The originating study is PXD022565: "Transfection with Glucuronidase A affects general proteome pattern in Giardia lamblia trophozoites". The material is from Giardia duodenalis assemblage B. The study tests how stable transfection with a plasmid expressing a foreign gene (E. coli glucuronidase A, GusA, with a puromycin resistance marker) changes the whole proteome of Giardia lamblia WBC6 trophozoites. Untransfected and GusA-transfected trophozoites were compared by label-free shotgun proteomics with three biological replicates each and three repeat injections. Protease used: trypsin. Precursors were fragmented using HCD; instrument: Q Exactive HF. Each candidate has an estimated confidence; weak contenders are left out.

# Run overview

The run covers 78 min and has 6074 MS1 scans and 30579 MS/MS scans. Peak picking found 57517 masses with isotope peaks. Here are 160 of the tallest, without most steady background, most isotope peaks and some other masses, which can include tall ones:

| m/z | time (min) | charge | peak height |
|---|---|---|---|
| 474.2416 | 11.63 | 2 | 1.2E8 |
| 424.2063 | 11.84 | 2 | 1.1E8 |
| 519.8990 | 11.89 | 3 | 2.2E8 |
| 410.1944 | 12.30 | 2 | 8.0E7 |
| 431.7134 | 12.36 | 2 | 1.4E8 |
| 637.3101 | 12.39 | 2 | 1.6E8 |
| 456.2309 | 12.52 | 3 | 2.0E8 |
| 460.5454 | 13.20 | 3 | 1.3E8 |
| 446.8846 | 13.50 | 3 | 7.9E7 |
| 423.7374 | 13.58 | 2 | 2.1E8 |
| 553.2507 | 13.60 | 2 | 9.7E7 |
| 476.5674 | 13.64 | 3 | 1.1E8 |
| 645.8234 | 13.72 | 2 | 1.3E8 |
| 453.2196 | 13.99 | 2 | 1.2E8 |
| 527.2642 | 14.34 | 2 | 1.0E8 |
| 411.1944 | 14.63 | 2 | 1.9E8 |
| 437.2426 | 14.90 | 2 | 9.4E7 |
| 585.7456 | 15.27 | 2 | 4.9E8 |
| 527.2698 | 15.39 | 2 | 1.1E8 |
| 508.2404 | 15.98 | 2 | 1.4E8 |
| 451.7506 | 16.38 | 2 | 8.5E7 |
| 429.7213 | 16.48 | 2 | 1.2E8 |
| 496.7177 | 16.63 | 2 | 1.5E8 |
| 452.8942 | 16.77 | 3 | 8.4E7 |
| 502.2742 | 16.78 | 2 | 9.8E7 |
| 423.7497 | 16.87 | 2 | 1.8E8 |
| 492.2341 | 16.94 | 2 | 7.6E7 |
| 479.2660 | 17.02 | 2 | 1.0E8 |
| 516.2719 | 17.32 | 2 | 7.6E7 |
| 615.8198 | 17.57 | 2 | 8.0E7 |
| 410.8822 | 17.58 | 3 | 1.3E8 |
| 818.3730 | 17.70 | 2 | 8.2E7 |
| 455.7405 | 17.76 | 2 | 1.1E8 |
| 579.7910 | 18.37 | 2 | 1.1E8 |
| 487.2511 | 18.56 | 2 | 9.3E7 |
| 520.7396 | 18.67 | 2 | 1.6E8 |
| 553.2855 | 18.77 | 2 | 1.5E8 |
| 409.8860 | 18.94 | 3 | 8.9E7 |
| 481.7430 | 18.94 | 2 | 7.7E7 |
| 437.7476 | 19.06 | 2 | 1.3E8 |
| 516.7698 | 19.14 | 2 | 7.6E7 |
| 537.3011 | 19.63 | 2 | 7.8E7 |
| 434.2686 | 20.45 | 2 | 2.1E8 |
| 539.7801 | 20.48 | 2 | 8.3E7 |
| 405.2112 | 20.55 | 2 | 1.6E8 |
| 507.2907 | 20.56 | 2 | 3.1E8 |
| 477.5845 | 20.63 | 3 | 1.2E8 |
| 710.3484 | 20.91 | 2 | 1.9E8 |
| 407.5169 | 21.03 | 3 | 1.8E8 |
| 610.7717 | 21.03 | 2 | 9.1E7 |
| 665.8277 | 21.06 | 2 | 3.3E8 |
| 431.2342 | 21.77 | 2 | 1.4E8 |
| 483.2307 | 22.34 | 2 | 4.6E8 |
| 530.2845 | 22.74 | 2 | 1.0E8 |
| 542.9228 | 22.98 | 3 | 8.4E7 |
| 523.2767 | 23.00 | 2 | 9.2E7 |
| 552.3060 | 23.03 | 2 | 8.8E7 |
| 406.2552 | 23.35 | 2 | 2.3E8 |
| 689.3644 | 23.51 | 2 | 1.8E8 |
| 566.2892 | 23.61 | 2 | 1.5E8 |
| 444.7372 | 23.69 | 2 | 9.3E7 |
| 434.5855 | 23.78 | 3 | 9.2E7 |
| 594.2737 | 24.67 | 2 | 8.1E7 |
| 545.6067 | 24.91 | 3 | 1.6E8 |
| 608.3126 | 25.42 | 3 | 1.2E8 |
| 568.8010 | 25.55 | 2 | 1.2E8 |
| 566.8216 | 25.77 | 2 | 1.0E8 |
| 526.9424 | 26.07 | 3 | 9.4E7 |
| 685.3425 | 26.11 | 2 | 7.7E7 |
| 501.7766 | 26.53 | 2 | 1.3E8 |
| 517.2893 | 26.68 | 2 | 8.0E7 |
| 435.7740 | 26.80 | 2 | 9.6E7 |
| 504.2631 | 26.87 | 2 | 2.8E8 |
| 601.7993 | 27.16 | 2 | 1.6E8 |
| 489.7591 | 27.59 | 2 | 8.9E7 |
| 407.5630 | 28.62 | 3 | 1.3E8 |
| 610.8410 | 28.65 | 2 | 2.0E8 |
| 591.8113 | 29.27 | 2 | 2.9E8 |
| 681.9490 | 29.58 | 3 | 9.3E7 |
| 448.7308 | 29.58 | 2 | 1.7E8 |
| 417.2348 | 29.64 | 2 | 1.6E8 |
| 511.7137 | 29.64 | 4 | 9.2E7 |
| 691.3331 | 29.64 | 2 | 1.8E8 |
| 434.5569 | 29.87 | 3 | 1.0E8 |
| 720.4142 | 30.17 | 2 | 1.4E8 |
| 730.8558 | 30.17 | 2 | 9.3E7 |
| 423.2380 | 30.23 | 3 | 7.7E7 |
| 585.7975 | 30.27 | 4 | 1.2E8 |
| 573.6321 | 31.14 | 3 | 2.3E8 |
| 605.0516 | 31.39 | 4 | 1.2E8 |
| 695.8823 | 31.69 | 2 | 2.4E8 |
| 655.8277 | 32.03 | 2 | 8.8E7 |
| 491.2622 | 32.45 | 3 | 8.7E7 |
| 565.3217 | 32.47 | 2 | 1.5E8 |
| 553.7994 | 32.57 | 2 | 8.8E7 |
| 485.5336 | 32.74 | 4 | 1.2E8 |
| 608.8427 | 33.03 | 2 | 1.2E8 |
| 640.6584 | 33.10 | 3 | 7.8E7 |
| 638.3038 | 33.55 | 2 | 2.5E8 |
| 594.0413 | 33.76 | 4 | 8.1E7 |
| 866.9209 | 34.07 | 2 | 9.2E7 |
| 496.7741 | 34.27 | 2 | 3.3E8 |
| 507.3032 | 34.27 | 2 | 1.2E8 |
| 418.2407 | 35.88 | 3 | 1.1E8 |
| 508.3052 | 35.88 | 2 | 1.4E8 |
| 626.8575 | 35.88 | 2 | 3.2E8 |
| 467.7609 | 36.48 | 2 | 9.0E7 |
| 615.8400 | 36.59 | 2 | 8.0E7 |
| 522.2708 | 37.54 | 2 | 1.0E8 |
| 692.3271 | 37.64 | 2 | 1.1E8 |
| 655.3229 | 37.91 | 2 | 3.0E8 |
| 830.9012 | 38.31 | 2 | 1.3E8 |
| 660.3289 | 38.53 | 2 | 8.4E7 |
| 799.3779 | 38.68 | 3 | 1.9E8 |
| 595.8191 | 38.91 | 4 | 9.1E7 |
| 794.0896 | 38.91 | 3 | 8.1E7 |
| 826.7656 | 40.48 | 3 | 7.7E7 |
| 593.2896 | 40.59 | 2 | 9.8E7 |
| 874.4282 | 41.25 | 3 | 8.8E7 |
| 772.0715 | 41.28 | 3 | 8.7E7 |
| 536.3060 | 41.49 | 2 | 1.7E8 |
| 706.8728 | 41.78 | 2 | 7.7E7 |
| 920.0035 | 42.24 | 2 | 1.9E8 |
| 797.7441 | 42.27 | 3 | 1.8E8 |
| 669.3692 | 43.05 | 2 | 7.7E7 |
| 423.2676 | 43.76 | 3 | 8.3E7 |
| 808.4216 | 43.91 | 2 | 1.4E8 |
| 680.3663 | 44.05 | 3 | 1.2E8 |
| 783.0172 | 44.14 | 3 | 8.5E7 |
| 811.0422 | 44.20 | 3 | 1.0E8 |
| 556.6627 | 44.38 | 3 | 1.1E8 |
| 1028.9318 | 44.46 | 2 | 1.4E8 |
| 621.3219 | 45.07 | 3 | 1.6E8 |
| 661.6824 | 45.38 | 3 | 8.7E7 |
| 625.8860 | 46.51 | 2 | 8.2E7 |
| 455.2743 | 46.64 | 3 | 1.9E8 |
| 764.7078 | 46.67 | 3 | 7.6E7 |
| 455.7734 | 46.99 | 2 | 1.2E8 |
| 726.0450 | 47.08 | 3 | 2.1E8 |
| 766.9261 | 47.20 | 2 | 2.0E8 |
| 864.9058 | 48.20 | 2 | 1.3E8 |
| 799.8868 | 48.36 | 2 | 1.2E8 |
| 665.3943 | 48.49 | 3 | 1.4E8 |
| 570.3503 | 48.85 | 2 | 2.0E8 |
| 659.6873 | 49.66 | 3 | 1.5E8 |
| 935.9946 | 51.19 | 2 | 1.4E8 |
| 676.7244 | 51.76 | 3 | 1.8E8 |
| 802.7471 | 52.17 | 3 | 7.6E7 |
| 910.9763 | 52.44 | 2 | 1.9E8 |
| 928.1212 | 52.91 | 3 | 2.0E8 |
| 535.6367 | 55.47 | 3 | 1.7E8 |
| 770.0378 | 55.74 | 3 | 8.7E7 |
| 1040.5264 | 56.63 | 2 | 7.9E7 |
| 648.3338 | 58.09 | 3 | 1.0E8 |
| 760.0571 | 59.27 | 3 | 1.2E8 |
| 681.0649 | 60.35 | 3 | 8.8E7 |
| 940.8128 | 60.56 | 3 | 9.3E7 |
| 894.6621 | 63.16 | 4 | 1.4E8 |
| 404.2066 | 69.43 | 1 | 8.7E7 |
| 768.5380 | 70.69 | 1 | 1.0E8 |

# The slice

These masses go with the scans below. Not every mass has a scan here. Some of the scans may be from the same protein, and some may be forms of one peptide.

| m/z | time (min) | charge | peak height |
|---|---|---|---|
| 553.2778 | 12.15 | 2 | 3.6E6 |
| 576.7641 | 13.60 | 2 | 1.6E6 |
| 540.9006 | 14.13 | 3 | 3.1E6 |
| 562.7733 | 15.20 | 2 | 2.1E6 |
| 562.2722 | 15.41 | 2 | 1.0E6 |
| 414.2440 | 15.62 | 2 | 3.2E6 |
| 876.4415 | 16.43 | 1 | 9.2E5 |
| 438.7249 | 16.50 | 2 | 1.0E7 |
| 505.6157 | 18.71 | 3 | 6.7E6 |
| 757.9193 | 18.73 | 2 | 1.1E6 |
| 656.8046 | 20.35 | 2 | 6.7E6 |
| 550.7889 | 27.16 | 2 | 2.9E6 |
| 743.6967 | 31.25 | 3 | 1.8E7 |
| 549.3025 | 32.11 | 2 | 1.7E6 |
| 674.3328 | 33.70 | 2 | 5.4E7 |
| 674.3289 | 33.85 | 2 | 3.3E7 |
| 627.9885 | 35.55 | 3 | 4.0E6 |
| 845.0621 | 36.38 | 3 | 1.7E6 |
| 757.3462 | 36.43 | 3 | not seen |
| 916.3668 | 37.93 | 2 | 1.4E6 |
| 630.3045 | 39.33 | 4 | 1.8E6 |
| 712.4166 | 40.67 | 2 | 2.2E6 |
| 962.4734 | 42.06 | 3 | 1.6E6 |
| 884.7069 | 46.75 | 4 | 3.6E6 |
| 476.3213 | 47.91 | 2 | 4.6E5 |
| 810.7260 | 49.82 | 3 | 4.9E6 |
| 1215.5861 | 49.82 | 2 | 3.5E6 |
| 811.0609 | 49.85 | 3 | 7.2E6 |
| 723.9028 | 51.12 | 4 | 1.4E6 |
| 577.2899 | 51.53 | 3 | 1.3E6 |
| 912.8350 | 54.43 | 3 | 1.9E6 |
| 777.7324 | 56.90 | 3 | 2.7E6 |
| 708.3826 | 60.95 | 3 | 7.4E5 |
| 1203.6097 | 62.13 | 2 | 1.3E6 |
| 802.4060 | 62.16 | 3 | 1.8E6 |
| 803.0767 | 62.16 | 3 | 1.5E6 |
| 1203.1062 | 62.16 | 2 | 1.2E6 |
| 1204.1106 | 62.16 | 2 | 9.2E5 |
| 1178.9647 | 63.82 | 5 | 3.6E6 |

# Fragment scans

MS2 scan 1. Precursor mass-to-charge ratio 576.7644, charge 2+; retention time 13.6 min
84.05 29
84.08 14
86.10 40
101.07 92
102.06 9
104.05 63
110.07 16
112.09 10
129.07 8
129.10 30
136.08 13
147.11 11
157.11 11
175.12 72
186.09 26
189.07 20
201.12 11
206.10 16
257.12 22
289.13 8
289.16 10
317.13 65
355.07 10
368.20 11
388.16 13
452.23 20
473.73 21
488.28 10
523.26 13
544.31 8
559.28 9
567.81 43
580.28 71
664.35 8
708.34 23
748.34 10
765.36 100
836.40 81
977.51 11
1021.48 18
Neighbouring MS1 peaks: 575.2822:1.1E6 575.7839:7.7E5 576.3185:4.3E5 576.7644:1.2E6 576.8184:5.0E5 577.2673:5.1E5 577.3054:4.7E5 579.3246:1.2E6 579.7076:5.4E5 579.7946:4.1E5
Hits:
1. MGQAGQGAYNR: firm
Protein: Putative Polynucleotide 3'-phosphatase / Polynucleotide 5'-hydroxy-kinase/Phosphatase (QR46_0155, A0A132P0L7)
Peaks accounted for: 84.05 imm(Q-NH3); 101.07 imm(Q); 104.05 imm(M); 112.09 imm(R-NH3); 129.07 internal AG; 136.08 imm(Y); 157.11 y1-H2O; 175.12 y1; 186.09 internal GQ; 189.07 b2; 257.12 internal GQA; 289.13 a3; 289.16 y2; 317.13 b3; 388.16 b4; 452.23 y3; 523.26 y4; 580.28 y5; 708.34 y6; 748.34 y7-NH3; 765.36 y7; 836.40 y8; 1021.48 y10

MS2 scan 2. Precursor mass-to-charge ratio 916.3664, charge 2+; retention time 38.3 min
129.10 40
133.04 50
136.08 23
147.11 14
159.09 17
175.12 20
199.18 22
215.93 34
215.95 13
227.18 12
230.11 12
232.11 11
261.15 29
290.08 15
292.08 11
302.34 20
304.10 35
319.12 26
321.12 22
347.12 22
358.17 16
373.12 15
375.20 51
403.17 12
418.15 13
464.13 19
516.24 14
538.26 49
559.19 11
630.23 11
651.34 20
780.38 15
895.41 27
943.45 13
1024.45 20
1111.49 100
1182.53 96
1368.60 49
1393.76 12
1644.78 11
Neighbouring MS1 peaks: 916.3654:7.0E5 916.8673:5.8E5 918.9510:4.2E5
Hits:
1. DGMC[Carbamidomethyl]WASEDELYNGGK: firm
Peaks accounted for: 129.10 y1-H2O; 133.04 imm(C(cam)); 136.08 imm(Y); 147.11 y1; 159.09 imm(W); 261.15 y3; 292.08 internal MC[Carbamidomethyl]; 304.10 b3; 319.12 internal C[Carbamidomethyl]W-CO; 347.12 internal C[Carbamidomethyl]W; 358.17 y4-NH3; 375.20 y4; 418.15 internal C[Carbamidomethyl]WA; 464.13 b4; 538.26 y5; 651.34 y6; 780.38 y7; 895.41 y8; 1024.45 y9; 1111.49 y10; 1182.53 y11; 1368.60 y12

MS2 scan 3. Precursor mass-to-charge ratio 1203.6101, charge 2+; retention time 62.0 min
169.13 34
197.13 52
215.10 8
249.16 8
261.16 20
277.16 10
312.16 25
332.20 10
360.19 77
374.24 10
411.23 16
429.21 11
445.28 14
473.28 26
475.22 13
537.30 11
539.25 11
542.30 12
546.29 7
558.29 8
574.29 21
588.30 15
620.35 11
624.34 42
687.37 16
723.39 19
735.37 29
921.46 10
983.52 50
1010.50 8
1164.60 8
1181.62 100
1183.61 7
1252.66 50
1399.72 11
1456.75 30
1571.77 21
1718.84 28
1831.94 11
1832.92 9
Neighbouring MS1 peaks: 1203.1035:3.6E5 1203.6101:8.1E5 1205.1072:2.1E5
Hits:
1. DVPVYLFDGFAPTPYVSYLNK at M+1: firm
Peaks accounted for: 169.13 internal VP-CO; 197.13 internal VP; 215.10 b2; 249.16 internal YL-CO; 261.16 y2; 277.16 internal YL; 312.16 b3; 360.19 internal PVY; 374.24 y3; 411.23 b4; 473.28 internal PVYL; 537.30 y4; 539.25 internal YLFD; 546.29 a5; 558.29 internal PTPYV; 574.29 b5; 620.35 internal PVYLF; 624.34 y5; 687.37 b6; 735.37 internal PVYLFD; 983.52 y8; 1164.60 y10-NH3; 1181.62 y10; 1252.66 y11; 1399.72 y12; 1456.75 y13; 1571.77 y14; 1718.84 y15; 1831.94 y16

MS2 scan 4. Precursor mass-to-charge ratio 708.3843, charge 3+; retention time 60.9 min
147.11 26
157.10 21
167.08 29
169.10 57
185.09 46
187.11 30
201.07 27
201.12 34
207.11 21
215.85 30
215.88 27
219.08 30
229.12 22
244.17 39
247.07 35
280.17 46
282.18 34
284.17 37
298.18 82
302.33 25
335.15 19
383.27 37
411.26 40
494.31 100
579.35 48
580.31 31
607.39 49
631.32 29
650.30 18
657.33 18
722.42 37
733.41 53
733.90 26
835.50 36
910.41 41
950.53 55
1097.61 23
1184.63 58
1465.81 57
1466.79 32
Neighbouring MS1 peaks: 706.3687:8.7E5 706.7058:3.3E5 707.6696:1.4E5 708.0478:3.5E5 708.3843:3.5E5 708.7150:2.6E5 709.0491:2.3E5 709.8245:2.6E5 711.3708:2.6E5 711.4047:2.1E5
Hits:
1. MDPSLLPAISFDLDLPLHK at M+1: firm
Protein: Putative Polynucleotide 3'-phosphatase / Polynucleotide 5'-hydroxy-kinase/Phosphatase (QR46_0155, A0A132P0L7)
Peaks accounted for: 147.11 y1; 157.10 internal PS-CO; 167.08 internal PS-H2O; 169.10 internal PA; 185.09 internal PS; 201.12 internal SL; 219.08 a2; 229.12 internal DL; 247.07 b2; 280.17 internal PSL-H2O; 282.18 internal LPA; 284.17 y2; 298.18 internal PSL; 411.26 internal PSLL; 494.31 y4; 579.35 internal PSLLPA; 607.39 y5; 657.33 b6; 722.42 y6; 733.41 y13 2+; 835.50 y7; 950.53 y8; 1097.61 y9; 1184.63 y10; 1465.81 y13

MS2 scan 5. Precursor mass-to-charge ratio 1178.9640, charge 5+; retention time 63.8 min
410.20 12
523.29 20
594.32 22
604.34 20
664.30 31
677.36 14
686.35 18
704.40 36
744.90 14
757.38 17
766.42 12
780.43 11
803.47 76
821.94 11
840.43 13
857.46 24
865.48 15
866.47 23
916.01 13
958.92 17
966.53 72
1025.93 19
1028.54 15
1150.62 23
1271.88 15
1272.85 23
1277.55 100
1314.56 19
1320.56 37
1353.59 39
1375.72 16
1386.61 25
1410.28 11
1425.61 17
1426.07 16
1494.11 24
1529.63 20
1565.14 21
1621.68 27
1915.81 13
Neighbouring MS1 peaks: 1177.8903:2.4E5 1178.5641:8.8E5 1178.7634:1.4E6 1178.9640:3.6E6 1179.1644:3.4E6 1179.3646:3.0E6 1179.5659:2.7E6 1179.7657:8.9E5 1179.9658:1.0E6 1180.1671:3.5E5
Hits: no reliable match

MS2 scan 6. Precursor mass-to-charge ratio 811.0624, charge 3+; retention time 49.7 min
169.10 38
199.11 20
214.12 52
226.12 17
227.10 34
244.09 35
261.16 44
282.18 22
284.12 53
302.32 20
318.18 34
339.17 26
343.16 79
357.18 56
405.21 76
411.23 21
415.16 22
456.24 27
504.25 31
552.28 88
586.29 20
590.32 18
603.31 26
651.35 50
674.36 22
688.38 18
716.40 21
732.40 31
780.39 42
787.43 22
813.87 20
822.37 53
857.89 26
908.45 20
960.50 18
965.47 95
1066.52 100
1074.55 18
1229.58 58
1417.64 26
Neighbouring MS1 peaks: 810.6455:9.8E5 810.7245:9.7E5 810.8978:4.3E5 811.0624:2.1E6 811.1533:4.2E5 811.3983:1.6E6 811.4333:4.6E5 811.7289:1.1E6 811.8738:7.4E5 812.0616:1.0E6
Hits:
1. VNELFIAPEGMYTGQEVFSGNK at M+1: firm
Peaks accounted for: 169.10 internal AP; 199.11 internal PE-CO; 214.12 b2; 227.10 internal PE; 244.09 internal NE; 261.16 y2; 282.18 internal IAP; 284.12 internal PEG; 318.18 y3; 339.17 internal NEL-H2O; 343.16 b3; 357.18 internal NEL; 405.21 y4; 411.23 internal IAPE; 415.16 internal PEGM; 456.24 b4; 504.25 internal NELF; 552.28 y5; 586.29 b5-NH3; 603.31 b5; 651.35 y6; 716.40 b6; 780.39 y7; 787.43 b7; 822.37 y15 2+; 857.89 y16 2+; 908.45 y8; 965.47 y9; 1066.52 y10; 1229.58 y11; 1417.64 y13

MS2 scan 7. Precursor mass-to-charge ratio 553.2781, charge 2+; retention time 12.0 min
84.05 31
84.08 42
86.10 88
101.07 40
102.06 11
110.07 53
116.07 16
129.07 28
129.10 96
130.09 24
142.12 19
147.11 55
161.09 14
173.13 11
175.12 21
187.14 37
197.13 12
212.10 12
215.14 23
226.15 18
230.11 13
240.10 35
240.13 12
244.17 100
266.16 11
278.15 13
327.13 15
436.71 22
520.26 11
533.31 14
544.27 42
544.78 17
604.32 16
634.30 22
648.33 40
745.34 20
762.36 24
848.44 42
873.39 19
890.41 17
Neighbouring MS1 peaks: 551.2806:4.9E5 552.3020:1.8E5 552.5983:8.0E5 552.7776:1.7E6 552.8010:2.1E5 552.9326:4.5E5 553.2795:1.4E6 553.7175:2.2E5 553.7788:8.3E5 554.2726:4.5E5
Hits:
1. EQSIDETKR: good
2. LTQQNNQMK at M+1: speculative
Another sequence also explains some of the peaks.
Peaks accounted for, taking the likeliest candidate: 84.05 imm(E-H2O); 84.08 imm(K-NH3); 86.10 imm(L/I); 101.07 imm(Q); 102.06 a1; 175.12 y1; 230.11 a2; 240.10 b2-H2O; 327.13 b3-H2O; 533.31 y4; 544.27 prec-H2O 2+; 648.33 y5; 848.44 y7

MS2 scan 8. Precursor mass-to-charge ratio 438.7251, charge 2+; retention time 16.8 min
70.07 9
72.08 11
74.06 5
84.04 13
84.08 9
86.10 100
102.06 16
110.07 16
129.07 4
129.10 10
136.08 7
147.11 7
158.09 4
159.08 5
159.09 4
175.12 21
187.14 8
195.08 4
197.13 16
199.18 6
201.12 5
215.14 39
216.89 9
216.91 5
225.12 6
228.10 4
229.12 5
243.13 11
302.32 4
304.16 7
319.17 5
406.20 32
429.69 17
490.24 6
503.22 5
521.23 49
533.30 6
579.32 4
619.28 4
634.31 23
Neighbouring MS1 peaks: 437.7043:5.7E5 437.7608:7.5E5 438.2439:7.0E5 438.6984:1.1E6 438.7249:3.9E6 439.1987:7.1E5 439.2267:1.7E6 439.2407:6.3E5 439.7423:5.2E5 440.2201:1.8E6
Hits:
1. ELIDSSGR: firm
Peaks accounted for: 84.04 imm(E-H2O); 86.10 imm(L/I); 102.06 a1; 158.09 y1-NH3; 175.12 y1; 201.12 internal ID-CO; 215.14 a2; 225.12 b2-H2O; 229.12 internal ID; 243.13 b2; 319.17 y3; 406.20 y4; 503.22 y5-H2O; 521.23 y5; 634.31 y6

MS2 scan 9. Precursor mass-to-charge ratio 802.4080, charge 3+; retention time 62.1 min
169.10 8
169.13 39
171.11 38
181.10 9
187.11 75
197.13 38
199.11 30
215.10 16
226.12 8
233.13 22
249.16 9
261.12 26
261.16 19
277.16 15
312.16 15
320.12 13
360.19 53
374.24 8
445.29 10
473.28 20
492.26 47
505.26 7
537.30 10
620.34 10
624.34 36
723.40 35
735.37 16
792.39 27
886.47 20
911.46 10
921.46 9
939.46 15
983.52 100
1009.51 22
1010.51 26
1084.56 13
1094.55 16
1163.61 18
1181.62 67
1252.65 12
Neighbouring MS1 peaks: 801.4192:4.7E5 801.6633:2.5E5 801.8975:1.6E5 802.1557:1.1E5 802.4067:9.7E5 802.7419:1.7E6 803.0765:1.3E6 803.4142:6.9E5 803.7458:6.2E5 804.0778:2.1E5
Hits:
1. DVPVYLFDGFAPTPYVSYLNK: firm
Peaks accounted for: 169.10 internal AP; 169.13 internal VP-CO; 171.11 internal PT-CO; 181.10 internal PT-H2O; 187.11 a2; 197.13 internal VP; 199.11 internal PT; 215.10 b2; 233.13 internal PY-CO; 249.16 internal YL-CO; 261.12 internal PY; 261.16 y2; 277.16 internal YL; 312.16 b3; 320.12 internal FDG; 360.19 internal PVY; 374.24 y3; 473.28 internal PVYL; 492.26 y8 2+; 537.30 y4; 620.34 internal PVYLF; 624.34 y5; 723.40 y6; 735.37 internal PVYLFD; 886.47 y7; 983.52 y8; 1084.56 y9; 1163.61 y10-H2O; 1181.62 y10; 1252.65 y11

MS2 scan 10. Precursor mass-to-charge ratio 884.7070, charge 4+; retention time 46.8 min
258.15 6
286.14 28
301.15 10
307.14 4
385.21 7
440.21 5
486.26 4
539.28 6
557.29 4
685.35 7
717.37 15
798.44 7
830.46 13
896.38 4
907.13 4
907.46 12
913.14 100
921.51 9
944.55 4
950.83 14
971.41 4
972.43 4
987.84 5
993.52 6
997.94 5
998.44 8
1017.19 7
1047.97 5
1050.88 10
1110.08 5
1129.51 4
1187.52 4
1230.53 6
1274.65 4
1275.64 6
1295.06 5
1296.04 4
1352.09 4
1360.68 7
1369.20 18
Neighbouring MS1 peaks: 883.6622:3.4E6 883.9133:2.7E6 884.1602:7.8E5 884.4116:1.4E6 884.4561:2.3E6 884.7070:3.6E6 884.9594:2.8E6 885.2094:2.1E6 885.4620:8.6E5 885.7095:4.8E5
Hits:
1. DGLVTAQIPSTYANFDANGRPVGSQSSLIFRPR at M+1: tentative
Protein: Putative Polynucleotide 3'-phosphatase / Polynucleotide 5'-hydroxy-kinase/Phosphatase (QR46_0155, A0A132P0L7), if the peptide is right
Peaks accounted for: 258.15 a3; 286.14 b3; 301.15 internal TAQ; 385.21 b4; 486.26 b5; 539.28 b6-H2O; 557.29 b6; 685.35 b7; 798.44 b8; 913.14 y25 3+; 921.51 y17 2+; 950.83 y26 3+; 993.52 y27 3+; 1017.19 y28 3+; 1050.88 y29 3+; 1360.68 y25-NH3 2+; 1369.20 y25 2+

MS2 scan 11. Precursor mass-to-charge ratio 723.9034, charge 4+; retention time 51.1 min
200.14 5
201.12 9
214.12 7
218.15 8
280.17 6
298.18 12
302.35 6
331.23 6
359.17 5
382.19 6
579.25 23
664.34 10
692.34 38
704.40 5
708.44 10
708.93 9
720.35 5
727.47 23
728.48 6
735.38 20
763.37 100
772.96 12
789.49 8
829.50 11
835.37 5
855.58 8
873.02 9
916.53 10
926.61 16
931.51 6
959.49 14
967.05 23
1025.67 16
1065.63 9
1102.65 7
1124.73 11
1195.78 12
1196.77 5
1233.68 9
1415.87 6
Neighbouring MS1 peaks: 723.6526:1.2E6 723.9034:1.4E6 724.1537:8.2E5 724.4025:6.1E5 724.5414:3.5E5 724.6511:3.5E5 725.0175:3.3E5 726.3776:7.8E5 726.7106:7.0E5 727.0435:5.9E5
Hits:
1. RSDGYLAPVTSSLEGYAVVAKPVSILAK at M+1: firm
Protein: Putative Polynucleotide 3'-phosphatase / Polynucleotide 5'-hydroxy-kinase/Phosphatase (QR46_0155, A0A132P0L7)
Peaks accounted for: 200.14 y2-H2O; 201.12 y2-NH3; 218.15 y2; 280.17 internal PVT-H2O; 298.18 internal PVT; 331.23 y3; 359.17 b3; 382.19 b7 2+; 579.25 b5; 664.34 a6; 692.34 b6; 708.44 y14 2+; 727.47 y7; 735.38 a7; 763.37 b7; 772.96 y15 2+; 829.50 y16 2+; 855.58 y8; 873.02 y17 2+; 916.53 y18 2+; 926.61 y9; 959.49 b9; 967.05 y19 2+; 1025.67 y10; 1124.73 y11; 1195.78 y12; 1415.87 y14

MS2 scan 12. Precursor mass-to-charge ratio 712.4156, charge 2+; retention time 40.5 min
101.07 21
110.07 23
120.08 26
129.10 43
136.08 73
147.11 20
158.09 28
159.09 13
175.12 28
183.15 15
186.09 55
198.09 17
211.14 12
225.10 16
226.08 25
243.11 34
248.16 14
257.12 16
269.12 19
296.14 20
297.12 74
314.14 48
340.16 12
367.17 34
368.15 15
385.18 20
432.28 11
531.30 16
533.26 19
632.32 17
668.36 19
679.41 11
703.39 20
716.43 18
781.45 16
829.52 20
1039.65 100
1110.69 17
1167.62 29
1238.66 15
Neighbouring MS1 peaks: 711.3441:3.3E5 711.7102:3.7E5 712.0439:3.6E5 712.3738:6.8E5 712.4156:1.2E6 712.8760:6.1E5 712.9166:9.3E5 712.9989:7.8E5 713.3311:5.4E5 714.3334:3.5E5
Hits:
1. QNAAPLLANVALTK: firm
Protein: Putative Polynucleotide 3'-phosphatase / Polynucleotide 5'-hydroxy-kinase/Phosphatase (QR46_0155, A0A132P0L7)
Peaks accounted for: 101.07 a1; 129.10 y1-H2O; 147.11 y1; 158.09 internal NA-CO; 183.15 internal PL-CO; 186.09 internal NA; 211.14 internal PL; 225.10 b2-H2O; 226.08 b2-NH3; 243.11 b2; 248.16 y2; 257.12 internal NAA; 296.14 b3-H2O; 297.12 b3-NH3; 314.14 b3; 367.17 b4-H2O; 368.15 b4-NH3; 385.18 b4; 432.28 y4; 716.43 y7; 829.52 y8; 1039.65 y10; 1110.69 y11

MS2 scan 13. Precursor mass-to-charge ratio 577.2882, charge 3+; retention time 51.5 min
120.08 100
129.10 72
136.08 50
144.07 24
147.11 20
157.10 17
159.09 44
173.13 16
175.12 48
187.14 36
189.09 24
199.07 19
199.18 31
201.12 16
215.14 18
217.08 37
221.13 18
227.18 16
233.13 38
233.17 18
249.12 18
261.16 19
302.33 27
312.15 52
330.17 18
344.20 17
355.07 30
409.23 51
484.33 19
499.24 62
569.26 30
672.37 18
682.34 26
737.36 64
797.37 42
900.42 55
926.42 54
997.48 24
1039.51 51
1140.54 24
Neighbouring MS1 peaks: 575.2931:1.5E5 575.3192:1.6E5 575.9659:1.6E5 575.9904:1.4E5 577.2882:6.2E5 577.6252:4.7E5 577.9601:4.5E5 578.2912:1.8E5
Hits:
1. DTILFTLEDLC[Carbamidomethyl]PHR: firm
Peaks accounted for: 120.08 imm(F); 175.12 y1; 187.14 internal TI-CO; 189.09 a2; 199.07 b2-H2O; 199.18 internal IL-CO; 215.14 internal TI; 217.08 b2; 221.13 internal FT-CO; 227.18 internal IL; 233.17 internal LF-CO; 249.12 internal FT; 261.16 internal LF; 312.15 b3-H2O; 330.17 b3; 409.23 y3; 569.26 y4; 682.34 y5; 797.37 y6; 926.42 y7; 1039.51 y8; 1140.54 y9

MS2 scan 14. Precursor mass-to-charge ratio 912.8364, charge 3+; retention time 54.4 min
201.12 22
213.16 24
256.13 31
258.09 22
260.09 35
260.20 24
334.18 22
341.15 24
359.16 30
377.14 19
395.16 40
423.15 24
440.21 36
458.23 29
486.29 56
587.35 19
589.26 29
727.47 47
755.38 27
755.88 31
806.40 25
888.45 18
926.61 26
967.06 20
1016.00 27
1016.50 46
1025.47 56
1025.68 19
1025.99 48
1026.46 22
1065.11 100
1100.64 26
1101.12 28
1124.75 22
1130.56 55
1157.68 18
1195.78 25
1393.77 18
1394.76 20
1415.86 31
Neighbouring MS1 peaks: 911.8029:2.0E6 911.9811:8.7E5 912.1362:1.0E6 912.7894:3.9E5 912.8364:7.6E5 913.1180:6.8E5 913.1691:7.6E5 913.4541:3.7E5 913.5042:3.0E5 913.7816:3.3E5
Hits:
1. SDGYLAPVTSSLEGYAVVAKPVSILAK at M+1: good
Protein: Putative Polynucleotide 3'-phosphatase / Polynucleotide 5'-hydroxy-kinase/Phosphatase (QR46_0155, A0A132P0L7)
Peaks accounted for: 201.12 y2-NH3; 260.09 b3; 334.18 internal GYL; 395.16 a4; 423.15 b4; 589.26 b6-H2O; 727.47 y7; 926.61 y9; 967.06 y19 2+; 1025.68 y10; 1065.11 y21 2+; 1100.64 y22 2+; 1124.75 y11; 1195.78 y12; 1415.86 y14

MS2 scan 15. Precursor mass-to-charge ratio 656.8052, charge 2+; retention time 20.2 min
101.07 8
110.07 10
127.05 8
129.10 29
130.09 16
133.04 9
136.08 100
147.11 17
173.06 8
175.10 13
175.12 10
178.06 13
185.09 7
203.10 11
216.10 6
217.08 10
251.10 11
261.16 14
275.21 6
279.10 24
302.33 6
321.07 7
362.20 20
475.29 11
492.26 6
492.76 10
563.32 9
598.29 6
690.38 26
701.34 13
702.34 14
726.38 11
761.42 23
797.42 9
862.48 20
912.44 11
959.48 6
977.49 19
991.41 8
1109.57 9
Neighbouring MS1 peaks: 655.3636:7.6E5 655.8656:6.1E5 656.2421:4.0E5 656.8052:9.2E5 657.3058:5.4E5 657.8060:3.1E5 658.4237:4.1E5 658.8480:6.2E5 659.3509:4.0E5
Hits:
1. GDYDTASQLTNK: firm
Peaks accounted for: 101.07 imm(Q); 129.10 y1-H2O; 130.09 y1-NH3; 136.08 imm(Y); 147.11 y1; 173.06 b2; 216.10 internal SQ; 217.08 internal DT; 251.10 internal DY-CO; 261.16 y2; 279.10 internal DY; 362.20 y3; 475.29 y4; 690.38 y6; 761.42 y7; 959.48 y9-H2O; 977.49 y9

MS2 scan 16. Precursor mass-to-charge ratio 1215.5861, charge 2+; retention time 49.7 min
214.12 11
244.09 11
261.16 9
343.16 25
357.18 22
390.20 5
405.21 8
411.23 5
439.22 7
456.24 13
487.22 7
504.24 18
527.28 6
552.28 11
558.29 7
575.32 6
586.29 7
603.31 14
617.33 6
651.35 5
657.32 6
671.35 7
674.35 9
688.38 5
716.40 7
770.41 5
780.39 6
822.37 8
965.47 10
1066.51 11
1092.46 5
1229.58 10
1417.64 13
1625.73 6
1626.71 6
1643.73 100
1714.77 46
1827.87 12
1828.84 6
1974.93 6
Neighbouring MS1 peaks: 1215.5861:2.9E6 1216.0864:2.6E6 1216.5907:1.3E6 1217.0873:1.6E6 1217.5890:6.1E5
Hits:
1. VNELFIAPEGMYTGQEVFSGNK: firm
Peaks accounted for: 214.12 b2; 244.09 internal NE; 261.16 y2; 343.16 b3; 357.18 internal NEL; 390.20 internal ELF; 405.21 y4; 439.22 b4-NH3; 456.24 b4; 504.24 internal NELF; 552.28 y5; 575.32 a5; 586.29 b5-NH3; 603.31 b5; 651.35 y6; 716.40 b6; 770.41 b7-NH3; 780.39 y7; 822.37 y15 2+; 965.47 y9; 1066.51 y10; 1229.58 y11; 1417.64 y13; 1625.73 y15-H2O; 1626.71 y15-NH3; 1643.73 y15; 1714.77 y16; 1827.87 y17; 1974.93 y18

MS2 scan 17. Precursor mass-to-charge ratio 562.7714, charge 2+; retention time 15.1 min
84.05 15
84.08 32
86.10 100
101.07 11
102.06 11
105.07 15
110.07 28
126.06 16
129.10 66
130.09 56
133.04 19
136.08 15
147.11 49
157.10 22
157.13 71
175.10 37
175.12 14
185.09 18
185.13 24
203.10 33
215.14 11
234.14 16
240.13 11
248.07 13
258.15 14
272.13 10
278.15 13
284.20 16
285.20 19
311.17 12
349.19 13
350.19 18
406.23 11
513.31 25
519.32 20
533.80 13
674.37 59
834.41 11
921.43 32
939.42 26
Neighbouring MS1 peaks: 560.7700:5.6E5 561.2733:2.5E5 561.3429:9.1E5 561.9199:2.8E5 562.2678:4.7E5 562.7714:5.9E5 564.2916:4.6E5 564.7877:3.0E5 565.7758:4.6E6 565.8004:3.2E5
Hits:
1. TTSC[Carbamidomethyl]PSETLK at M+1: good
Peaks accounted for: 84.05 imm(E-H2O); 84.08 imm(K-NH3); 86.10 imm(L/I); 102.06 imm(E); 129.10 y1-H2O; 130.09 y1-NH3; 133.04 imm(C(cam)); 147.11 y1; 175.10 a2; 185.09 b2-H2O; 203.10 b2; 272.13 b3-H2O; 674.37 y6; 834.41 y7; 921.43 y8

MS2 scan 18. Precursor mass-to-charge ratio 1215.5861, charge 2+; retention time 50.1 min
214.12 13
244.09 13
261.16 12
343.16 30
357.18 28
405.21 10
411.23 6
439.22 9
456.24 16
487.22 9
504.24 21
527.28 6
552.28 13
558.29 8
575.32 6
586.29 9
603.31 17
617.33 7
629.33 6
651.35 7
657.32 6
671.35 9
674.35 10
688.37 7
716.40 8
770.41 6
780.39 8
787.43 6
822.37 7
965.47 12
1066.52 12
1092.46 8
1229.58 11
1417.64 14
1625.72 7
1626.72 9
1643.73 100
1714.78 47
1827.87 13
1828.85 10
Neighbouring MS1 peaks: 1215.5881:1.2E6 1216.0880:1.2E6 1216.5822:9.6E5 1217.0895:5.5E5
The same precursor as scan 16 and at about the same time. Shared peaks include that scan's y9, y10, y11, y13, y15, y15 2+, y16 and y17.
Hits:
1. VNELFIAPEGMYTGQEVFSGNK: firm
Peaks accounted for: 214.12 b2; 244.09 internal NE; 261.16 y2; 343.16 b3; 357.18 internal NEL; 405.21 y4; 439.22 b4-NH3; 456.24 b4; 504.24 internal NELF; 552.28 y5; 575.32 a5; 586.29 b5-NH3; 603.31 b5; 651.35 y6; 716.40 b6; 770.41 b7-NH3; 780.39 y7; 787.43 b7; 822.37 y15 2+; 965.47 y9; 1066.52 y10; 1229.58 y11; 1417.64 y13; 1625.72 y15-H2O; 1626.72 y15-NH3; 1643.73 y15; 1714.78 y16; 1827.87 y17

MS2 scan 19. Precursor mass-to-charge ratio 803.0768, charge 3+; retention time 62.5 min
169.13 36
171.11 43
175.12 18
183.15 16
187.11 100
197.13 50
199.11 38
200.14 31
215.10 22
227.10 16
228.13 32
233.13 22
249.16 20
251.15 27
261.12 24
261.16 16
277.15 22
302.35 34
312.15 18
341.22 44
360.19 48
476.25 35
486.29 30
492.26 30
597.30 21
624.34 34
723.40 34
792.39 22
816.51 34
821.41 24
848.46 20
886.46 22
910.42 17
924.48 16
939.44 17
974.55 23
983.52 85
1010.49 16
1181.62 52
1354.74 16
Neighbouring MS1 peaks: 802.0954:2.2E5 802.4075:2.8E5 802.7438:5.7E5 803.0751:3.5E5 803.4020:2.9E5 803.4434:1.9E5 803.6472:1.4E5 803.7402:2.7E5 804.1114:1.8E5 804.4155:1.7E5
Hits:
1. DVPVYLFDGFAPTPYVSYLNK at M+2: good
Peaks accounted for: 187.11 a2; 215.10 b2; 261.16 y2; 312.15 b3; 360.19 internal PVY; 492.26 y8 2+; 624.34 y5; 723.40 y6; 886.46 y7; 983.52 y8; 1181.62 y10

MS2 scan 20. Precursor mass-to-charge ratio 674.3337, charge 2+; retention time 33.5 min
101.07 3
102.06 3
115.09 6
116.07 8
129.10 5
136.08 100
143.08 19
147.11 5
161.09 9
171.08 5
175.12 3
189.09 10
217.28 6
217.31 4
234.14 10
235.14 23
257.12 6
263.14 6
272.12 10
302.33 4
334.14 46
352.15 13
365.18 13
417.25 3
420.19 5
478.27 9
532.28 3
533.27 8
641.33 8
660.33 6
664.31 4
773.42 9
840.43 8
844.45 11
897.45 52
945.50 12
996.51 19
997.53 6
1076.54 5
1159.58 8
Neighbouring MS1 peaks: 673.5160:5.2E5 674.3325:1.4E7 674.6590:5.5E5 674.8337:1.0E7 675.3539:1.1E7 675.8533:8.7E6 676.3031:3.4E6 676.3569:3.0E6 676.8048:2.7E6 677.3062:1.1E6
Hits:
1. STYVGAQYLMSK: firm
Peaks accounted for: 101.07 imm(Q); 129.10 y1-H2O; 136.08 imm(Y); 147.11 y1; 161.09 a2; 171.08 b2-H2O; 189.09 b2; 234.14 y2; 235.14 internal YV-CO; 257.12 internal GAQ; 263.14 internal YV; 334.14 b3-H2O; 352.15 b3; 365.18 y3; 420.19 internal GAQY; 478.27 y4; 641.33 y5; 840.43 y7; 897.45 y8; 996.51 y9; 1159.58 y10

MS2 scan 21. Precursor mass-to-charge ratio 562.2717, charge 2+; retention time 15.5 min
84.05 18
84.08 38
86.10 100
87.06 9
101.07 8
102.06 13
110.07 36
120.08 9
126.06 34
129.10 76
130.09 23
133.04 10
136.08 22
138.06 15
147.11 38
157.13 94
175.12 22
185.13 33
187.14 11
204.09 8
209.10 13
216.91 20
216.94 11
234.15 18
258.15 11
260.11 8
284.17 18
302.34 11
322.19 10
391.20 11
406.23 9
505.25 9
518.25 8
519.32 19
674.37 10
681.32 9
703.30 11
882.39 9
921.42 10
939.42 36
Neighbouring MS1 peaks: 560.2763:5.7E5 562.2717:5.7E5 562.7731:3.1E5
Hits:
1. ALGSNYENQK: firm
Protein: Putative Polynucleotide 3'-phosphatase / Polynucleotide 5'-hydroxy-kinase/Phosphatase (QR46_0155, A0A132P0L7)
Peaks accounted for: 84.05 imm(E-H2O); 84.08 imm(K-NH3); 86.10 imm(L/I); 87.06 imm(N); 101.07 imm(Q); 102.06 imm(E); 129.10 y1-H2O; 130.09 y1-NH3; 136.08 imm(Y); 147.11 y1; 157.13 a2; 185.13 b2; 258.15 y2-NH3; 518.25 y4; 681.32 y5; 882.39 y7; 939.42 y8

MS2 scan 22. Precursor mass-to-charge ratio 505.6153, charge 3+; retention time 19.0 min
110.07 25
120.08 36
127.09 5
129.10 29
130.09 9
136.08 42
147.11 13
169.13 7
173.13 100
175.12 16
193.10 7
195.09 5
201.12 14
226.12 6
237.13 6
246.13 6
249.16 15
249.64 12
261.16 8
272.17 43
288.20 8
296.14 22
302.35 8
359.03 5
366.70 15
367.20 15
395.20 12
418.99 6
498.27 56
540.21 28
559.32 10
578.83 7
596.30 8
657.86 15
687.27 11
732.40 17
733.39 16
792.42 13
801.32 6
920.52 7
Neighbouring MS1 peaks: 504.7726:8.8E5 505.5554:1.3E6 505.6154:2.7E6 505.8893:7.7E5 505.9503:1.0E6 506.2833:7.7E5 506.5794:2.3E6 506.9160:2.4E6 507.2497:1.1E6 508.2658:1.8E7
Hits:
1. SISAHVKPVATYNK: firm
Peaks accounted for: 110.07 imm(H); 129.10 y1-H2O; 130.09 y1-NH3; 136.08 imm(Y); 147.11 y1; 173.13 a2; 201.12 b2; 261.16 y2; 296.14 internal SAH; 395.20 internal SAHV; 578.83 y10 2+; 596.30 y5; 657.86 y12 2+; 792.42 y7; 920.52 y8
Further peaks fit a co-eluting peptide: HGETDFNTDPEPR (3+), giving 175.12 y1; 195.09 b2; 272.17 y2; 498.27 y4; 540.21 b5; 687.27 b6; 801.32 b7

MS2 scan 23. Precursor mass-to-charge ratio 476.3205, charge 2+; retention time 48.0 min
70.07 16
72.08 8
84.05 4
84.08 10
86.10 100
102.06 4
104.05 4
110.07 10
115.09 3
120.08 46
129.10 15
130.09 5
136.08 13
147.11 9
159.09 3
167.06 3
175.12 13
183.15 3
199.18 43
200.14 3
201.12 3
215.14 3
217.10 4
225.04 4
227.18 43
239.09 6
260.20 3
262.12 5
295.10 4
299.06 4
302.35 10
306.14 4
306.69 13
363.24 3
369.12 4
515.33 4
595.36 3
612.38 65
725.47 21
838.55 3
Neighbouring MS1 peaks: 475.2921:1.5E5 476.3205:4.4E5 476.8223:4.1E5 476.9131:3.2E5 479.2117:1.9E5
Hits:
1. LLLPNLLR: firm
Protein: Uncharacterized protein (QR46_0190, A0A132P0A5)
Peaks accounted for: 70.07 imm(P); 86.10 imm(L/I); 175.12 y1; 199.18 a2; 227.18 b2; 306.69 y5 2+; 363.24 y6 2+; 515.33 y4; 595.36 y5-NH3; 612.38 y5; 725.47 y6; 838.55 y7

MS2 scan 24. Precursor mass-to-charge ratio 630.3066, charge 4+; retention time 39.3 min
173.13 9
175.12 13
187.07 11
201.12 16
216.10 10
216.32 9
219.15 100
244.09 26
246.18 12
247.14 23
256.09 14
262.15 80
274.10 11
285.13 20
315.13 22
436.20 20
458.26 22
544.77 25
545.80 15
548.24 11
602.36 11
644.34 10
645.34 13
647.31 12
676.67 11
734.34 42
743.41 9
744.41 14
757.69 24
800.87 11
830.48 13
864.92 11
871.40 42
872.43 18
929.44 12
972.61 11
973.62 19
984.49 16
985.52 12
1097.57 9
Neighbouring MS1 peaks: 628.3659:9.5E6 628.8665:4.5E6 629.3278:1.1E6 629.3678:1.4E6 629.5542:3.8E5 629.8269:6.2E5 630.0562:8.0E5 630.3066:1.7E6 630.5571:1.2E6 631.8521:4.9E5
Hits:
1. FVNEAVEKDEC[Carbamidomethyl]VLIHSVNGDSR at M+1: good
Protein: Putative Polynucleotide 3'-phosphatase / Polynucleotide 5'-hydroxy-kinase/Phosphatase (QR46_0155, A0A132P0L7)
Peaks accounted for: 175.12 y1; 216.10 internal NE-CO; 219.15 a2; 244.09 internal NE; 247.14 b2; 262.15 y2; 315.13 internal NEA; 436.20 y8 2+; 548.24 y5; 647.31 y6; 676.67 y18 3+; 734.34 y7; 757.69 y20 3+; 800.87 y14 2+; 864.92 y15 2+; 871.40 y8; 929.44 y16 2+; 984.49 y9; 1097.57 y10

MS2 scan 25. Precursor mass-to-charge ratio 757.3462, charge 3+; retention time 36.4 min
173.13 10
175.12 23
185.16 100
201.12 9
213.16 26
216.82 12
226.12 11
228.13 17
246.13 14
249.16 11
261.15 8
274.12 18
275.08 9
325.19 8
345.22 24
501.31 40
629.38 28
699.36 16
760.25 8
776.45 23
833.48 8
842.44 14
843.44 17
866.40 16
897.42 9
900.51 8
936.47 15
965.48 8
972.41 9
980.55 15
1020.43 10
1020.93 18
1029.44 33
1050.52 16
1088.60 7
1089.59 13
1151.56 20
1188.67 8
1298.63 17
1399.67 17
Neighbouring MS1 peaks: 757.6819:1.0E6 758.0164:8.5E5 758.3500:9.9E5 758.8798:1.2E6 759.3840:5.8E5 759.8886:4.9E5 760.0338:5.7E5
Hits:
1. VINC[Carbamidomethyl]C[Carbamidomethyl]SHTFTNC[Carbamidomethyl]FQGVGIR: firm
Protein: Putative Polynucleotide 3'-phosphatase / Polynucleotide 5'-hydroxy-kinase/Phosphatase (QR46_0155, A0A132P0L7)
Peaks accounted for: 175.12 y1; 185.16 a2; 213.16 b2; 228.13 internal IN; 275.08 internal NC[Carbamidomethyl]; 345.22 y3; 501.31 y5; 629.38 y6; 776.45 y7; 936.47 y8; 972.41 b8; 1020.43 y17-H2O 2+; 1020.93 y17-NH3 2+; 1029.44 y17 2+; 1050.52 y9; 1151.56 y10; 1298.63 y11; 1399.67 y12

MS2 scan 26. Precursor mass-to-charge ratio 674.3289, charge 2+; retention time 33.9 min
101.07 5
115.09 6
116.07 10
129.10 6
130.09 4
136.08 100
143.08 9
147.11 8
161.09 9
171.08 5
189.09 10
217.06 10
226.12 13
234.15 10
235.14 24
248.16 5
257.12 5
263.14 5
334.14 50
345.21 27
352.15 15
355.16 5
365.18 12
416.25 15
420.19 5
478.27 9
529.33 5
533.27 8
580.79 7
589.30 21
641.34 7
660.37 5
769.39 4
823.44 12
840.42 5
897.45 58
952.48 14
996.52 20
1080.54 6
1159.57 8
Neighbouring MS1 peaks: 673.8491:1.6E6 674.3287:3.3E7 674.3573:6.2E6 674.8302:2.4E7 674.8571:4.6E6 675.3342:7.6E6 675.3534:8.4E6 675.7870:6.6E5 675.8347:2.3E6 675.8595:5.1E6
Same precursor as scan 20 and at about the same time. Shared peaks include scan 20's y2, y3, y4, y5, y7, y8, y9 and y10.
Hits:
1. STYVGAQYLMSK: good
Peaks accounted for: 101.07 imm(Q); 129.10 y1-H2O; 130.09 y1-NH3; 136.08 imm(Y); 147.11 y1; 161.09 a2; 171.08 b2-H2O; 189.09 b2; 234.15 y2; 235.14 internal YV-CO; 257.12 internal GAQ; 263.14 internal YV; 334.14 b3-H2O; 352.15 b3; 365.18 y3; 420.19 internal GAQY; 478.27 y4; 641.34 y5; 769.39 y6; 840.42 y7; 897.45 y8; 996.52 y9; 1159.57 y10
Further peaks fit a co-eluting peptide: LGPQEYMIAPTK (2+), giving 248.16 y2; 345.21 y3; 416.25 y4; 529.33 y5; 823.44 y7; 952.48 y8; 1080.54 y9

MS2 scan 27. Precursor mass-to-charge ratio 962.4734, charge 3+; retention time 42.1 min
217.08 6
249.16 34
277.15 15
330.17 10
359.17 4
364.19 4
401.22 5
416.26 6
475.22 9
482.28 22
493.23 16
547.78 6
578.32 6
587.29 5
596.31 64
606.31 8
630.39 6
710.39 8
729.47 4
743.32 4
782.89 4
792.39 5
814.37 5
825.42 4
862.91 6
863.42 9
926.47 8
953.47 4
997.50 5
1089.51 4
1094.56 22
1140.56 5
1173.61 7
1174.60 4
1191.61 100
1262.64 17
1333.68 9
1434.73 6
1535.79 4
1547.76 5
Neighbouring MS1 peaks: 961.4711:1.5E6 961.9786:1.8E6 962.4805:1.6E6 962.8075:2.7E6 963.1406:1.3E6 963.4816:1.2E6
Hits:
1. YISEIWASQSGQTATAPPATDIDGLHR: fair
2. YISEIWASQSGQTTAAPPATDIDGLHR: speculative
Another sequence also explains some of the peaks.
Peaks accounted for, taking the likeliest candidate: 217.08 internal SE; 249.16 a2; 277.15 b2; 330.17 internal ISE; 364.19 b3; 475.22 b4-H2O; 482.28 y4; 493.23 b4; 547.78 y10 2+; 578.32 a5; 596.31 y11 2+; 606.31 b5; 710.39 y6; 792.39 b6; 825.42 y7; 863.42 b7; 926.47 y8; 997.50 y9; 1094.56 y10; 1140.56 y22 2+; 1173.61 y11-H2O; 1191.61 y11; 1262.64 y12; 1434.73 y14; 1535.79 y15

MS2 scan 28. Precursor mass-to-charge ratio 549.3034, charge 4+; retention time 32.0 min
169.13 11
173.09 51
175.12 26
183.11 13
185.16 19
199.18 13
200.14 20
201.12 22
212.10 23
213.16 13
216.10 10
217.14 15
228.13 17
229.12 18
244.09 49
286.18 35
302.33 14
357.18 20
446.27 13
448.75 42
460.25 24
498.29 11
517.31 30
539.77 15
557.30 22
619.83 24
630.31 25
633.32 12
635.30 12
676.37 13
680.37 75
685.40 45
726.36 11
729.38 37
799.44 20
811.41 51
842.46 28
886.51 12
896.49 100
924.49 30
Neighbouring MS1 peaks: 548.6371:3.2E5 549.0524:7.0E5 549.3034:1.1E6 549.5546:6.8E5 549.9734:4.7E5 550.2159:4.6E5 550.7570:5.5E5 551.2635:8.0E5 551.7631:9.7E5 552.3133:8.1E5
Hits:
1. ATKEEAVLLDQVPNPKPTSR at M+1: firm
Peaks accounted for: 173.09 b2; 175.12 y1; 185.16 internal VL-CO; 200.14 internal QV-CO; 201.12 internal LD-CO; 212.10 internal PN; 213.16 internal VL; 216.10 internal DQ-CO; 228.13 internal QV; 229.12 internal LD; 244.09 internal DQ; 357.18 internal LDQ; 448.75 y8 2+; 460.25 y4; 498.29 y9 2+; 619.83 y11 2+; 630.31 b6; 676.37 y12 2+; 685.40 y6; 729.38 b7; 799.44 y7; 842.46 b8; 896.49 y8

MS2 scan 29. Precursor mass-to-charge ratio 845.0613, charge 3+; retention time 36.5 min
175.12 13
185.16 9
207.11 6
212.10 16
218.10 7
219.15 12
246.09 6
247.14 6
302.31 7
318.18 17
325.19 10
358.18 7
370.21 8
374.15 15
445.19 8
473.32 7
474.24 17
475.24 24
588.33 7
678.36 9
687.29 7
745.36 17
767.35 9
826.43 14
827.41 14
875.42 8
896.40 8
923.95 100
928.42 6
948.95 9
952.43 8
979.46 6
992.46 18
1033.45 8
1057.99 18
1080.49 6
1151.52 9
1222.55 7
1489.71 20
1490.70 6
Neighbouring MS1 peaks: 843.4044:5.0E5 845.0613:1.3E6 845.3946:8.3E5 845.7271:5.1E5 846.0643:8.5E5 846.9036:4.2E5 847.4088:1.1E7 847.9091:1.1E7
Hits:
1. NMQANQPPYPGLAAQSSMTHSFR: firm
Peaks accounted for: 175.12 y1; 218.10 a2; 246.09 b2; 358.18 internal PPY; 374.15 b3; 445.19 b4; 687.29 b6; 745.36 y14 2+; 875.42 y16 2+; 923.95 y17 2+; 952.43 y8; 979.46 y18-NH3 2+; 1080.49 y9; 1151.52 y10; 1222.55 y11; 1489.71 y14

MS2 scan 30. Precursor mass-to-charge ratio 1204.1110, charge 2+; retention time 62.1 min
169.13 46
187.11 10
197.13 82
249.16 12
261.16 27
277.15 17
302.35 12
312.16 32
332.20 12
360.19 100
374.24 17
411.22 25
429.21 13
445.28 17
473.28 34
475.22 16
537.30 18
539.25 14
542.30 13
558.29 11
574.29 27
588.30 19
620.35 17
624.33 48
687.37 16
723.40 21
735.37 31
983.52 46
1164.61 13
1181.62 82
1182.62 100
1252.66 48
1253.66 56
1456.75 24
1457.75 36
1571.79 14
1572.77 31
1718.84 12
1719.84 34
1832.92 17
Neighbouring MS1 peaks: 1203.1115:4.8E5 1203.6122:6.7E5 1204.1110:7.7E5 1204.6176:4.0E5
Hits:
1. DVPVYLFDGFAPTPYVSYLNK at M+2: firm
Peaks accounted for: 187.11 a2; 261.16 y2; 312.16 b3; 360.19 internal PVY; 374.24 y3; 411.22 b4; 473.28 internal PVYL; 537.30 y4; 539.25 internal YLFD; 558.29 internal PTPYV; 574.29 b5; 620.35 internal PVYLF; 624.33 y5; 687.37 b6; 723.40 y6; 735.37 internal PVYLFD; 983.52 y8; 1181.62 y10; 1182.62 y10 13C; 1252.66 y11; 1253.66 y11 13C; 1456.75 y13; 1457.75 y13 13C; 1571.79 y14; 1718.84 y15; 1719.84 y15 13C

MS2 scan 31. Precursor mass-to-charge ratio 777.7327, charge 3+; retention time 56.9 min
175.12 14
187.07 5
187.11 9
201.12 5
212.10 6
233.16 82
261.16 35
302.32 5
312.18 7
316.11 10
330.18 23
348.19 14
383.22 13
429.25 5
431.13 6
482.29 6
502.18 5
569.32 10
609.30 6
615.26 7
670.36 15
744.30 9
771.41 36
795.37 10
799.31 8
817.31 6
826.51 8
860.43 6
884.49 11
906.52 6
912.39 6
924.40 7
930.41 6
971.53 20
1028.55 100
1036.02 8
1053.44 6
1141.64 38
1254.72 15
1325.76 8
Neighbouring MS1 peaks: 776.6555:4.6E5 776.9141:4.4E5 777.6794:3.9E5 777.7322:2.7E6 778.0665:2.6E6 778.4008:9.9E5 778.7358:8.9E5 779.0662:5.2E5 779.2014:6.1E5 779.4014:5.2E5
Hits:
1. FLSVEDADEALIGSITTSVAHR: firm
Peaks accounted for: 175.12 y1; 187.07 internal DA; 187.11 internal SV; 201.12 internal LS; 233.16 a2; 261.16 b2; 312.18 y2; 316.11 internal EDA; 330.18 b3-H2O; 348.19 b3; 383.22 y3; 429.25 b4-H2O; 482.29 y4; 569.32 y5; 670.36 y6; 771.41 y7; 884.49 y8; 971.53 y9; 1028.55 y10; 1036.02 y20 2+; 1141.64 y11; 1254.72 y12; 1325.76 y13

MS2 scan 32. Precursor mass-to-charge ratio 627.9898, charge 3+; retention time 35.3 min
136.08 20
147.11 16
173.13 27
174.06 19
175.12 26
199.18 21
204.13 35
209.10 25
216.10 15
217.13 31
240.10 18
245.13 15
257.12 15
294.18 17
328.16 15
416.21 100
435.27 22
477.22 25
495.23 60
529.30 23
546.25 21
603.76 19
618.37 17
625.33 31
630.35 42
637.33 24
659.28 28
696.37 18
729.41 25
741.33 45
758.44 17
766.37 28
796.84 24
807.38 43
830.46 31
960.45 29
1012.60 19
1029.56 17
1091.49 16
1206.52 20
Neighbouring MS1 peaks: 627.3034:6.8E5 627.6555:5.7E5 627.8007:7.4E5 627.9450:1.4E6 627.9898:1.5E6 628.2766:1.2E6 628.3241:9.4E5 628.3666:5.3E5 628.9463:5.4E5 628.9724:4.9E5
Hits:
1. HAASQPTGGPFTVTLPDGK at M+1: good
Peaks accounted for: 147.11 y1; 204.13 y2; 209.10 b2; 216.10 internal SQ; 217.13 internal PF-CO; 245.13 internal PF; 416.21 y4; 477.22 b5-H2O; 495.23 b5; 529.30 y5; 630.35 y6; 729.41 y7; 807.38 b9; 830.46 y8

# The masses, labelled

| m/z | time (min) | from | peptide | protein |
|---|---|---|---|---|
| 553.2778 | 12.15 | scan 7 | EQSIDETKR | - |
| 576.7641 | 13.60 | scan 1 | MGQAGQGAYNR | Putative Polynucleotide 3'-phosphatase / Polynucleotide 5'-hydroxy-kinase/Phosphatase (A0A132P0L7) |
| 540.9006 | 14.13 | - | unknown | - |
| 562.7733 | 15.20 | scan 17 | TTSC[Carbamidomethyl]PSETLK at M+1 | - |
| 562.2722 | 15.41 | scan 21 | ALGSNYENQK | Putative Polynucleotide 3'-phosphatase / Polynucleotide 5'-hydroxy-kinase/Phosphatase (A0A132P0L7) |
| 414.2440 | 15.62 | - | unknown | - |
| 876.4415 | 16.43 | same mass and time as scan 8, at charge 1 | ELIDSSGR | - |
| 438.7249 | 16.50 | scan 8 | ELIDSSGR | - |
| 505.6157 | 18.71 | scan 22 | SISAHVKPVATYNK | - |
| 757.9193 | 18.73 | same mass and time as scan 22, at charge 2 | SISAHVKPVATYNK | - |
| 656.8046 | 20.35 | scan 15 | GDYDTASQLTNK | - |
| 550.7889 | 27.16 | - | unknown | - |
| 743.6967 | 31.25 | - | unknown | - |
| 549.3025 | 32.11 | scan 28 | ATKEEAVLLDQVPNPKPTSR at M+1 | - |
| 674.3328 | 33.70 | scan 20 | STYVGAQYLMSK | - |
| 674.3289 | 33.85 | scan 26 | STYVGAQYLMSK | - |
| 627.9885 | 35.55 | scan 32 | HAASQPTGGPFTVTLPDGK at M+1 | - |
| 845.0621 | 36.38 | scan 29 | NMQANQPPYPGLAAQSSMTHSFR | - |
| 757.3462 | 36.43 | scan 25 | VINC[Carbamidomethyl]C[Carbamidomethyl]SHTFTNC[Carbamidomethyl]FQGVGIR | Putative Polynucleotide 3'-phosphatase / Polynucleotide 5'-hydroxy-kinase/Phosphatase (A0A132P0L7) |
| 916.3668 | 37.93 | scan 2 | DGMC[Carbamidomethyl]WASEDELYNGGK | - |
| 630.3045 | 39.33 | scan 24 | FVNEAVEKDEC[Carbamidomethyl]VLIHSVNGDSR at M+1 | Putative Polynucleotide 3'-phosphatase / Polynucleotide 5'-hydroxy-kinase/Phosphatase (A0A132P0L7) |
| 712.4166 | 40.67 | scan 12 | QNAAPLLANVALTK | Putative Polynucleotide 3'-phosphatase / Polynucleotide 5'-hydroxy-kinase/Phosphatase (A0A132P0L7) |
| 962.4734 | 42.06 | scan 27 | YISEIWASQSGQTATAPPATDIDGLHR (uncertain) | - |
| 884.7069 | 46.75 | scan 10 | DGLVTAQIPSTYANFDANGRPVGSQSSLIFRPR at M+1 (uncertain) | Putative Polynucleotide 3'-phosphatase / Polynucleotide 5'-hydroxy-kinase/Phosphatase (A0A132P0L7), if the peptide is right |
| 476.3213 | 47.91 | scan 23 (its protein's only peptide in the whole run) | LLLPNLLR | Uncharacterized protein (A0A132P0A5) (rests on one peptide) |
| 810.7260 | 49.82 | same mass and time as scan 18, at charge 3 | VNELFIAPEGMYTGQEVFSGNK | - |
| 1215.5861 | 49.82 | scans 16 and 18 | VNELFIAPEGMYTGQEVFSGNK | - |
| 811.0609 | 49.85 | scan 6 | VNELFIAPEGMYTGQEVFSGNK at M+1 | - |
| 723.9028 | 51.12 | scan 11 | RSDGYLAPVTSSLEGYAVVAKPVSILAK at M+1 | Putative Polynucleotide 3'-phosphatase / Polynucleotide 5'-hydroxy-kinase/Phosphatase (A0A132P0L7) |
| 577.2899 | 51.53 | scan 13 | DTILFTLEDLC[Carbamidomethyl]PHR | - |
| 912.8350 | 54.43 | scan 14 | SDGYLAPVTSSLEGYAVVAKPVSILAK at M+1 | Putative Polynucleotide 3'-phosphatase / Polynucleotide 5'-hydroxy-kinase/Phosphatase (A0A132P0L7) |
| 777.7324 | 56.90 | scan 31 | FLSVEDADEALIGSITTSVAHR | - |
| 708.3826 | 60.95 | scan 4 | MDPSLLPAISFDLDLPLHK at M+1 | Putative Polynucleotide 3'-phosphatase / Polynucleotide 5'-hydroxy-kinase/Phosphatase (A0A132P0L7) |
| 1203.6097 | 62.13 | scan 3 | DVPVYLFDGFAPTPYVSYLNK at M+1 | - |
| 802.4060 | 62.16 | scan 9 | DVPVYLFDGFAPTPYVSYLNK | - |
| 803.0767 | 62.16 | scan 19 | DVPVYLFDGFAPTPYVSYLNK at M+2 | - |
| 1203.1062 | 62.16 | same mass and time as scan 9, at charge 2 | DVPVYLFDGFAPTPYVSYLNK | - |
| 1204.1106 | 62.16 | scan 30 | DVPVYLFDGFAPTPYVSYLNK at M+2 | - |
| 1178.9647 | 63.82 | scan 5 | unknown | - |

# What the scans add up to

- Scans 1, 4, 11, 12, 14, 21, 24 and 25: 8 peptides of Putative Polynucleotide 3'-phosphatase / Polynucleotide 5'-hydroxy-kinase/Phosphatase (QR46_0155, A0A132P0L7). These scans cover residues 43-61, 89-110, 281-299, 301-328, 421-430 and 434-458 of its 662 residues. Scan 10 may belong here too.